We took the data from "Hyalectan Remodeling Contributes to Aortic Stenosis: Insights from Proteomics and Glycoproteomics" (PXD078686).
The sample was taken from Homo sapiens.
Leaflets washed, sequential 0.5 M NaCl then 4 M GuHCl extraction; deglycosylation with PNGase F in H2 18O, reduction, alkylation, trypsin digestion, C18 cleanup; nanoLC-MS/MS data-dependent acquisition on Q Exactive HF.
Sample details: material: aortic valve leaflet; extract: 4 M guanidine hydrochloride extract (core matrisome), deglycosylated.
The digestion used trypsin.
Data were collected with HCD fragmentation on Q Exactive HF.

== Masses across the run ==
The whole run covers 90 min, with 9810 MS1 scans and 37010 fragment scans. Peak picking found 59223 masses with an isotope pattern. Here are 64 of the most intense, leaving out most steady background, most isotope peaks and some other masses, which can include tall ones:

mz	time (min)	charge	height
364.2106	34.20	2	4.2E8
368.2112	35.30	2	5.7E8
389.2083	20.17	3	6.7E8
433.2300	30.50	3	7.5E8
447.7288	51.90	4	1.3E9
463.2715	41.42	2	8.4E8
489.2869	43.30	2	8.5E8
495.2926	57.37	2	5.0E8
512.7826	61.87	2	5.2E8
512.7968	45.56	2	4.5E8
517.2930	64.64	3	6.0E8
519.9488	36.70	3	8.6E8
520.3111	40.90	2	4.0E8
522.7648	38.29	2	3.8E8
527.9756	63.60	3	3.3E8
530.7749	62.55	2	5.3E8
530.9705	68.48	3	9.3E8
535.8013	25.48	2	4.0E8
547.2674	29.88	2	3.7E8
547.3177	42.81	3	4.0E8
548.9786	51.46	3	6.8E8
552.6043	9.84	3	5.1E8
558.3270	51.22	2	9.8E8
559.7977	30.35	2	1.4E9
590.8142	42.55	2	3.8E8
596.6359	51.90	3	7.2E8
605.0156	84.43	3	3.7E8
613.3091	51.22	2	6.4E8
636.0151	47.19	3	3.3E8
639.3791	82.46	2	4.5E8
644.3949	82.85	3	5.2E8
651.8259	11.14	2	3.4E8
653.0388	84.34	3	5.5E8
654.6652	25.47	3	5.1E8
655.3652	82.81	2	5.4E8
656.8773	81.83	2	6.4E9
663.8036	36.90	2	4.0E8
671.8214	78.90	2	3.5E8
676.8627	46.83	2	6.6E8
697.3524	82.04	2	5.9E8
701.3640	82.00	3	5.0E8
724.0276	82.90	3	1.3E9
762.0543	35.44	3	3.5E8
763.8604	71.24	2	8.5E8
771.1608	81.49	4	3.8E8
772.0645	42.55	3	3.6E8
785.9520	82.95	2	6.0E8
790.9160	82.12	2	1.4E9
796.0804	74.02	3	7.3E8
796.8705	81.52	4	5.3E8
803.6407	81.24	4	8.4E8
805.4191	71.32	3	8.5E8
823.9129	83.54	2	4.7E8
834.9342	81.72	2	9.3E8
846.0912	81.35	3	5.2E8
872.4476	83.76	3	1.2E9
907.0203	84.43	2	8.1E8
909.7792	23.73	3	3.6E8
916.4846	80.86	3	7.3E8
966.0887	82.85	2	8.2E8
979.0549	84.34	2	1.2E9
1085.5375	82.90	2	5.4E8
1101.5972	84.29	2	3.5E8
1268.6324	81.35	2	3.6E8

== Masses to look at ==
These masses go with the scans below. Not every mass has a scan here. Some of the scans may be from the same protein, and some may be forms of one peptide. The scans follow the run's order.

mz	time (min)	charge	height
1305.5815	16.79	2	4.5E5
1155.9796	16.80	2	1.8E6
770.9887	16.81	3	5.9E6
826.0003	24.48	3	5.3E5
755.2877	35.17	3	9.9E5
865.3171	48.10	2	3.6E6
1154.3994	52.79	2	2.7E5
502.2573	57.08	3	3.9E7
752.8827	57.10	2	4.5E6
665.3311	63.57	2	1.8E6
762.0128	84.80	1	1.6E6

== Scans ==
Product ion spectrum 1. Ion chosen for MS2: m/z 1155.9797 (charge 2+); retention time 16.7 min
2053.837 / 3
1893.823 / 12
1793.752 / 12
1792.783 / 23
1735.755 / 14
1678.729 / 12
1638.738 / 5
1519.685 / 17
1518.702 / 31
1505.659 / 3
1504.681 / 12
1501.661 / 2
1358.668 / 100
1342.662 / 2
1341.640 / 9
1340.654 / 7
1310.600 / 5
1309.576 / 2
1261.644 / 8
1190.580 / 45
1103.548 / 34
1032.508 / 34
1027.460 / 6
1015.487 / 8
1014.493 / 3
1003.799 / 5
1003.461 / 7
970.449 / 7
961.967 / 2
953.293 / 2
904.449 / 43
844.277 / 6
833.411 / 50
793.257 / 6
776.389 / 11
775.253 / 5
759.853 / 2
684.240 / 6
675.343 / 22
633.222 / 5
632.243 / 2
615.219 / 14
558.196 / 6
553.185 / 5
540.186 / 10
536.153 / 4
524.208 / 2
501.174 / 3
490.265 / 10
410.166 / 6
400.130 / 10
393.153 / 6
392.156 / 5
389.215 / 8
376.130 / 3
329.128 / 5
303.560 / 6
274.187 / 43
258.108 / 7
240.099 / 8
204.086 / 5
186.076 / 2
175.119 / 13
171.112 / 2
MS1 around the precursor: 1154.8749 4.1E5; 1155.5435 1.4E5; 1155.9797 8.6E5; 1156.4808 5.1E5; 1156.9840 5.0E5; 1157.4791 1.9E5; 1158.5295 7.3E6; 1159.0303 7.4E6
Peak assignments: 175.119 = y1+, 274.187 = y2+, 389.215 = y3+, 490.265 = y4+, 675.343 = y6+, 776.389 = y7+, 833.411 = y8+, 904.449 = y9+, 1032.508 = y10+, 1103.548 = y11+, 1190.580 = y12+, 1358.668 = y14+, 1518.702 = y15+, 759.853 = y15++, 1678.729 = y16+, 1735.755 = y17+, 1792.783 = y18+, 1893.823 = y19+, 2053.837 = y20+, 258.108 = b2+, 793.257 = b7+, 953.293 = b8+, 1014.493 = y10-H2O+, 1015.487 = y10-NH3+, 1340.654 = y14-H2O+, 1341.640 = y14-NH3+, 1501.661 = y15-NH3+, 240.099 = b2-H2O+, 400.130 = b3-H2O+, 501.174 = b4-H2O+, 558.196 = b5-H2O+, 615.219 = b6-H2O+, 775.253 = b7-H2O+, 329.128 = C(cam)PA internal, 376.130 = C(cam)TGG internal
Best match: EQC(cam)TGGC(cam)C(cam)PASAQAGTGQTDVR
Confidence: 99%
Protein: Tenascin-X (TNXB, P22105)

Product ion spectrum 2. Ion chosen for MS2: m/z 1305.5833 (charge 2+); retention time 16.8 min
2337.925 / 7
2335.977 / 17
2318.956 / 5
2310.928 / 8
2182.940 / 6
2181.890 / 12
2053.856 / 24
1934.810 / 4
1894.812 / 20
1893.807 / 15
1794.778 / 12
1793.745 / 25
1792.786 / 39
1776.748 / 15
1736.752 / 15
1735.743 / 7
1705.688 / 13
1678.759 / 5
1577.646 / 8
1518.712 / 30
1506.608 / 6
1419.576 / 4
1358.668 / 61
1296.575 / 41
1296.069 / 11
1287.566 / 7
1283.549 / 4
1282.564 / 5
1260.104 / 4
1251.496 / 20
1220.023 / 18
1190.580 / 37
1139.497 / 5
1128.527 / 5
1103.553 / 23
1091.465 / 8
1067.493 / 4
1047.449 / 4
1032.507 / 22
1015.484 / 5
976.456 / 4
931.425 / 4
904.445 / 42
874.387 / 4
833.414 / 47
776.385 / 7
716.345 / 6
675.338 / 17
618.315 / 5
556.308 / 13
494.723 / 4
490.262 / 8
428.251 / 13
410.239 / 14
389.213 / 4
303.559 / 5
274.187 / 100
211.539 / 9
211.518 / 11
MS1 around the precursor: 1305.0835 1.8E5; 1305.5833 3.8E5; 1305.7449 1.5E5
Peak assignments: 274.187 = y2+, 389.213 = y3+, 490.262 = y4+, 618.315 = y5+, 675.338 = y6+, 776.385 = y7+, 833.414 = y8+, 904.445 = y9+, 1032.507 = y10+, 1103.553 = y11+, 1190.580 = y12+, 1358.668 = y14+, 1518.712 = y15+, 1678.759 = y16+, 1735.743 = y17+, 1792.786 = y18+, 1893.807 = y19+, 2053.856 = y20+, 2181.890 = y21+, 2310.928 = y22+, 1220.023 = y23++, 428.251 = b4+, 556.308 = b5+, 716.345 = b6+, 931.425 = b9+, 1091.465 = b10+, 1251.496 = b11+, 1419.576 = b13+, 1506.608 = b14+, 1577.646 = b15+, 1705.688 = b16+, 1776.748 = b17+, 1934.810 = b19+, 2335.977 = b23+, 1015.484 = y10-NH3+, 410.239 = b4-H2O+, 2318.956 = b23-NH3+, 1296.069 = precursor-H2O++, 1296.575 = precursor-NH3++, 1736.752 = y17+ iso1, 1894.812 = y19+ iso1
Best match: GLKEQC(cam)TGGC(cam)C(cam)PASAQAGTGQTDVR picked at isotope +1
Confidence: 99%
Protein: Tenascin-X (TNXB, P22105)

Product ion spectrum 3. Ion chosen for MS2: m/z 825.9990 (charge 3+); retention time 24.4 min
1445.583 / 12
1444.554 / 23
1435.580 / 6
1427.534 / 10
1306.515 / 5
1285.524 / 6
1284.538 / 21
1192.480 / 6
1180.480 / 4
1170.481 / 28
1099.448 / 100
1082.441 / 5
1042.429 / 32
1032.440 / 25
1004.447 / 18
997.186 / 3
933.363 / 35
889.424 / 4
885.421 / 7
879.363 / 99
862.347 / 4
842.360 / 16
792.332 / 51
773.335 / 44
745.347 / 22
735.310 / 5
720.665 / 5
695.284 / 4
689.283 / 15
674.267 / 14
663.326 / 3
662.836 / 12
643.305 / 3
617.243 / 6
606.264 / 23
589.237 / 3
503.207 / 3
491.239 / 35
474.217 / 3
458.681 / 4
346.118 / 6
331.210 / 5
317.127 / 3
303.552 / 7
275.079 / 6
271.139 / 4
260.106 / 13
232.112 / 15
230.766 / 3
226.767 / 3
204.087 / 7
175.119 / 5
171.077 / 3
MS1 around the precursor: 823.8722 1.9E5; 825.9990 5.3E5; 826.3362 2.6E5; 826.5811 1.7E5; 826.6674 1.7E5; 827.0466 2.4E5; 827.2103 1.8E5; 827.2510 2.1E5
Peak assignments: 175.119 = y1+, 331.210 = y3+, 491.239 = y4+, 606.264 = y5+, 735.310 = y6+, 792.332 = y7+, 879.363 = y8+, 1042.429 = y9+, 1099.448 = y10+, 1170.481 = y11+, 1284.538 = y12+, 1444.554 = y13+, 503.207 = b4+, 617.243 = b5+, 674.267 = b6+, 773.335 = b7+, 933.363 = b8+, 1032.440 = b9+, 1192.480 = b10+, 1306.515 = b11+, 689.283 = b12++, 474.217 = y4-NH3+, 589.237 = y5-NH3+, 862.347 = y8-NH3+, 1082.441 = y10-NH3+, 1427.534 = y13-NH3+, 458.681 = b8-NH3++, 1004.447 = a9+, 232.112 = VC(cam)-CO internal, 260.106 = VC(cam) internal, 271.139 = NGV internal, 275.079 = C(cam)N internal, 317.127 = GVC(cam) internal, 346.118 = C(cam)NA internal
Best match: GRC(cam)ENGVC(cam)VC(cam)NAGYSGEDC(cam)GVR
Confidence: 99%
Protein: Tenascin-X (TNXB, P22105)

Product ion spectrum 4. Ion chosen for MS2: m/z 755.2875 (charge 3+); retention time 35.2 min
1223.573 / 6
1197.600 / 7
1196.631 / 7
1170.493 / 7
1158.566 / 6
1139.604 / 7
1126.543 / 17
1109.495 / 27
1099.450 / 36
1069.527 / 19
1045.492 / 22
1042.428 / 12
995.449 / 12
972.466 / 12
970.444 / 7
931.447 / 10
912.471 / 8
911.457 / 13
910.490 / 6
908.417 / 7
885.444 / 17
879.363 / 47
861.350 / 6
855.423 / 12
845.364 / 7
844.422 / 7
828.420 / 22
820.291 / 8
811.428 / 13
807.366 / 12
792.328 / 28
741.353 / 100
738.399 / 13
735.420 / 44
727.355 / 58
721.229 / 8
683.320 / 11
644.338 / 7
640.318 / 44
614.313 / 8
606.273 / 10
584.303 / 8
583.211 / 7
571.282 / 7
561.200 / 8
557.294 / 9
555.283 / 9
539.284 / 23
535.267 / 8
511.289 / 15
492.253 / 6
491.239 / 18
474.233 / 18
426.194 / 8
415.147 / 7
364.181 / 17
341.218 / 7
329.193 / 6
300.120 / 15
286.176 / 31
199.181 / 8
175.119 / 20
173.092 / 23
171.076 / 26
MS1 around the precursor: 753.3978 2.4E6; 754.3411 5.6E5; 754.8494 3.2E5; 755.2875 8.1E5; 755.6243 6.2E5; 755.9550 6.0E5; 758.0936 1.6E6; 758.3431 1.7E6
Compared with scan 3, this peptide measures about 212.13 Da lighter. Recurring here: scan 3's y1+, y4+, y5+, y7+, y8+, y9+, y10+ and y11+. Moved by the same mass: that scan's b7+ to 561.200 (b5+ here), b8+ to 721.229 (b6+ here), b9+ to 820.291 (b7+ here).
Peak assignments: 175.119 = y1+, 491.239 = y4+, 606.273 = y5+, 792.328 = y7+, 879.363 = y8+, 1042.428 = y9+, 1099.450 = y10+, 1170.493 = y11+, 561.200 = b5+, 721.229 = b6+, 820.291 = b7+, 861.350 = y8-H2O+
Best match: C(cam)EN(deam)GVC(cam)VC(cam)NAGYSGEDC(cam)GVR
Confidence: 95%
Protein: Tenascin-X (TNXB, P22105)

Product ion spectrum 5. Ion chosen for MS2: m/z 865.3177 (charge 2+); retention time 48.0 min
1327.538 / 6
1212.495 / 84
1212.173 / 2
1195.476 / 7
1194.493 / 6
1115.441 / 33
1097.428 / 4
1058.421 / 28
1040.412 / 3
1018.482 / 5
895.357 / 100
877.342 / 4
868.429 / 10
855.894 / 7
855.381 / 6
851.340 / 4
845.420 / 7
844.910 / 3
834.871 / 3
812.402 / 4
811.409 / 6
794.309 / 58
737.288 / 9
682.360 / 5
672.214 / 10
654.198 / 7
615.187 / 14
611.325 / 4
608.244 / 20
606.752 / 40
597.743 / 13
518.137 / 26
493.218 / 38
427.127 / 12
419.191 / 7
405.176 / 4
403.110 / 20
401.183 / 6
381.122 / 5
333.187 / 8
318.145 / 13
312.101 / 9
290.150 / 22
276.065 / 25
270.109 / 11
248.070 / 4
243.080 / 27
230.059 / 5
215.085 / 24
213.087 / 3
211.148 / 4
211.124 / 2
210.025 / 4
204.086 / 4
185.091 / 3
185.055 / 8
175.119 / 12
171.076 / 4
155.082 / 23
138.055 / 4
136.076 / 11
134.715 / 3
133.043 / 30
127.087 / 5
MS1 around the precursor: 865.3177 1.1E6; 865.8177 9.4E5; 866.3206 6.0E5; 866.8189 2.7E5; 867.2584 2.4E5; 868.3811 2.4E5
Peak assignments: 175.119 = y1+, 333.187 = y3+, 493.218 = y4+, 608.244 = y5+, 737.288 = y6+, 794.309 = y7+, 895.357 = y8+, 1058.421 = y9+, 1115.441 = y10+, 1212.495 = y11+, 606.752 = y11++, 243.080 = b2+, 403.110 = b3+, 518.137 = b4+, 615.187 = b5+, 672.214 = b6+, 877.342 = y8-H2O+, 1040.412 = y9-H2O+, 1097.428 = y10-H2O+, 1194.493 = y11-H2O+, 1195.476 = y11-NH3+, 597.743 = y11-H2O++, 654.198 = b6-H2O+, 215.085 = a2+, 127.087 = PG-CO internal, 155.082 = PG internal, 185.091 = DP-CO internal, 213.087 = DP internal, 248.070 = C(cam)D-CO internal, 270.109 = DPG internal, 276.065 = C(cam)D internal, 318.145 = PGY internal, 419.191 = PGYT internal, 133.043 = imm. C(cam), 136.076 = imm. Y
Best match: C(pyrocam)VC(cam)DPGYTGEDC(cam)GTR
Confidence: 75%
Protein: Tenascin-X (TNXB, P22105), if the peptide is right

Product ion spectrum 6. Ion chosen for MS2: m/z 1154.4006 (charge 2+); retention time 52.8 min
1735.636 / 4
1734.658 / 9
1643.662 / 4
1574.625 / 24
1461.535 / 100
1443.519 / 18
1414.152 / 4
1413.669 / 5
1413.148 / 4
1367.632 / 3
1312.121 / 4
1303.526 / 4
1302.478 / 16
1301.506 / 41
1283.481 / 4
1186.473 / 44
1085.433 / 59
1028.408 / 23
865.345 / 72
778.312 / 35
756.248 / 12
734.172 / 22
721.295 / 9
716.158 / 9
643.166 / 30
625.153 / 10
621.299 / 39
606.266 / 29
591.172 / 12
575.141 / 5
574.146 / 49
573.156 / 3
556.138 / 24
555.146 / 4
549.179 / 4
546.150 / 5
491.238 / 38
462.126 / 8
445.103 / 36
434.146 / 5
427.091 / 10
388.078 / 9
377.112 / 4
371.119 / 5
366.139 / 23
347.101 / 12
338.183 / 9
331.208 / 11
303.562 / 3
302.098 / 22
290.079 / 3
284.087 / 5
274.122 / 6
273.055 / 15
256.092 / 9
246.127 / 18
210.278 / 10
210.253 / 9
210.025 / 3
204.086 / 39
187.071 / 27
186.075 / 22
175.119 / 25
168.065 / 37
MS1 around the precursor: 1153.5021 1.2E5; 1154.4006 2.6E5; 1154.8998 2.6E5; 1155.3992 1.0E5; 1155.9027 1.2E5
Peak assignments: 175.119 = y1+, 331.208 = y3+, 491.238 = y4+, 606.266 = y5+, 721.295 = y6+, 778.312 = y7+, 865.345 = y8+, 1028.408 = y9+, 1085.433 = y10+, 1186.473 = y11+, 1301.506 = y12+, 1461.535 = y13+, 1574.625 = y14+, 1734.658 = y15+, 273.055 = b2+, 388.078 = b3+, 445.103 = b4+, 574.146 = b5+, 734.172 = b6+, 1283.481 = y12-H2O+, 1443.519 = y13-H2O+, 427.091 = b4-H2O+, 556.138 = b5-H2O+, 716.158 = b6-H2O+, 546.150 = a5+, 187.071 = GE internal, 246.127 = C(cam)I-CO internal, 274.122 = C(cam)I internal, 284.087 = EDG-H2O internal, 290.079 = EC(cam) internal, 302.098 = EDG internal, 347.101 = GEC(cam) internal, 377.112 = C(cam)DT internal, 462.126 = DGEC(cam) internal, 549.179 = C(cam)IC(cam)D internal
Best match: C(pyrocam)EDGEC(cam)IC(cam)DTGYSGDDC(cam)GVR
Confidence: 75%
Protein: Tenascin-X (TNXB, P22105), if the peptide is right

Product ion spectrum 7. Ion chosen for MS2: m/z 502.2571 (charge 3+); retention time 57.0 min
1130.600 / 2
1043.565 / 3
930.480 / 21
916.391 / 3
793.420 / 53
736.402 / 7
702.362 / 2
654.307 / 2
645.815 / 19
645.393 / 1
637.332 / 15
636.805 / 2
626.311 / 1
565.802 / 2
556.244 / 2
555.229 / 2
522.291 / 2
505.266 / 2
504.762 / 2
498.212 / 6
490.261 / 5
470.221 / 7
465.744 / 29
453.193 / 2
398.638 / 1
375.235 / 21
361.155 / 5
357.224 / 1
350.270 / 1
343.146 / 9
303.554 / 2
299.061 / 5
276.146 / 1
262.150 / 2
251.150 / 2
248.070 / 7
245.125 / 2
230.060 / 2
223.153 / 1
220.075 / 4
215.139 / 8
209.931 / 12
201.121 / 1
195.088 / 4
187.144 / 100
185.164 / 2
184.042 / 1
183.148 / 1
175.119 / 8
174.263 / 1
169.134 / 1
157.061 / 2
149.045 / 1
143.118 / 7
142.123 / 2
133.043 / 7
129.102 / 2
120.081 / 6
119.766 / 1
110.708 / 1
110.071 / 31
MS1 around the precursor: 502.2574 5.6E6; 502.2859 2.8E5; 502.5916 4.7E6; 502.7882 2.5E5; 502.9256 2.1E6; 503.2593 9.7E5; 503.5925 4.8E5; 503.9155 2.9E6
Peak assignments: 175.119 = y1+, 262.150 = y2+, 375.235 = y3+, 490.261 = y4+, 637.332 = y5+, 736.402 = y6+, 793.420 = y7+, 930.480 = y8+, 465.744 = y8++, 1043.565 = y9+, 522.291 = y9++, 1130.600 = y10+, 565.802 = y10++, 645.815 = y11++, 702.362 = y12++, 215.139 = b2+, 245.125 = y2-NH3+, 357.224 = y3-H2O+, 636.805 = y11-H2O++, 187.144 = a2+, 195.088 = HG internal, 220.075 = C(cam)S-CO internal, 230.060 = C(cam)S-H2O internal, 248.070 = C(cam)S internal, 251.150 = LH internal, 343.146 = LC(cam)S-H2O internal, 361.155 = LC(cam)S internal, 498.212 = C(cam)SLH internal, 110.071 = imm. H, 120.081 = imm. F, 133.043 = imm. C(cam)
Best match: TLC(cam)SLHGVFDLSR
Confidence: 99%
Protein: Tenascin-X (TNXB, P22105)

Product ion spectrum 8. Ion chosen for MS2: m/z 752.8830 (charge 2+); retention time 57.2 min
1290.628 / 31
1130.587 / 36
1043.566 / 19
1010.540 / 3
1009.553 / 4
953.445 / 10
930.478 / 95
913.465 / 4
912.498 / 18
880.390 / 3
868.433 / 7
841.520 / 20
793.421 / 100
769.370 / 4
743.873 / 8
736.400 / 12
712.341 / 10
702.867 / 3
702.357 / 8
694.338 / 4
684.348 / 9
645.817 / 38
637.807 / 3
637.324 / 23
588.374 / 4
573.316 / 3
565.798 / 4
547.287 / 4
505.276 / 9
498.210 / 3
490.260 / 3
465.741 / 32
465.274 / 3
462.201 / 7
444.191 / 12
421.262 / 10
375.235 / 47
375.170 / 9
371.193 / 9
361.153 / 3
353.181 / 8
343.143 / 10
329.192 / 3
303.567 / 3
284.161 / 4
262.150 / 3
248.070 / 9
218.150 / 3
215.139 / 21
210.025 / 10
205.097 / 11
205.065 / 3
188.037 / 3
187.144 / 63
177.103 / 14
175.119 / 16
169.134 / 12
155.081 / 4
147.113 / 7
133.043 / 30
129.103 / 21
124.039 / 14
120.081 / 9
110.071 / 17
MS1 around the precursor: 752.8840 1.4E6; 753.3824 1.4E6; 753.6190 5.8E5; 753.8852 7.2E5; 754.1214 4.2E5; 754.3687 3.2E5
The same neutral mass as scan 7, at another charge and at about the same time. Recurring here: that scan's y7+, y8+, y8++, y9+, y10+, y10++, y11++ and y12++.
Peak assignments: 175.119 = y1+, 262.150 = y2+, 375.235 = y3+, 490.260 = y4+, 637.324 = y5+, 736.400 = y6+, 793.421 = y7+, 930.478 = y8+, 465.741 = y8++, 1043.566 = y9+, 1130.587 = y10+, 565.798 = y10++, 1290.628 = y11+, 645.817 = y11++, 702.357 = y12++, 215.139 = b2+, 375.170 = b3+, 462.201 = b4+, 712.341 = b6+, 769.370 = b7+, 868.433 = b8+, 444.191 = b4-H2O+, 694.338 = b6-H2O+, 187.144 = a2+, 684.348 = a6+, 743.873 = precursor-H2O++, 248.070 = C(cam)S internal, 343.143 = LC(cam)S-H2O internal, 361.153 = LC(cam)S internal, 498.210 = C(cam)SLH internal, 110.071 = imm. H, 120.081 = imm. F, 133.043 = imm. C(cam)
Best match: TLC(cam)SLHGVFDLSR
Confidence: 99%
Protein: Tenascin-X (TNXB, P22105)
Further peaks fit a co-eluting peptide: GM(ox)ADQDGLKPTIDKPSEDSPPLEMLGPR, 4+, precursor 753.37. Ions: 205.065 = b2+, 329.192 = y3+, 573.316 = y5+, 912.498 = y8+, 1009.553 = y9+

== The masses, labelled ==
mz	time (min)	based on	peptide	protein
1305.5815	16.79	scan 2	GLKEQC(cam)TGGC(cam)C(cam)PASAQAGTGQTDVR picked at isotope +1	TNXB
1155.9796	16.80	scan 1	EQC(cam)TGGC(cam)C(cam)PASAQAGTGQTDVR	TNXB
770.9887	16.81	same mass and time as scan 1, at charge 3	EQC(cam)TGGC(cam)C(cam)PASAQAGTGQTDVR	TNXB
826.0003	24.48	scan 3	GRC(cam)ENGVC(cam)VC(cam)NAGYSGEDC(cam)GVR	TNXB
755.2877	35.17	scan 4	C(cam)EN(deam)GVC(cam)VC(cam)NAGYSGEDC(cam)GVR	TNXB
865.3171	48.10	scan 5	C(pyrocam)VC(cam)DPGYTGEDC(cam)GTR (uncertain)	TNXB, if the peptide is right
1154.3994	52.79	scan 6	C(pyrocam)EDGEC(cam)IC(cam)DTGYSGDDC(cam)GVR (uncertain)	TNXB, if the peptide is right
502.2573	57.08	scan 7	TLC(cam)SLHGVFDLSR	TNXB
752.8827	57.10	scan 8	TLC(cam)SLHGVFDLSR	TNXB
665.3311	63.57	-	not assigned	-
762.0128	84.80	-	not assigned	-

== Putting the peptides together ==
- Scans 1, 2, 3, 4, 7 and 8: 5 peptides of Tenascin-X (TNXB, P22105). These scans cover residues 116-153 and 443-464 of its 4244 residues. Scans 5 and 6 may belong here too.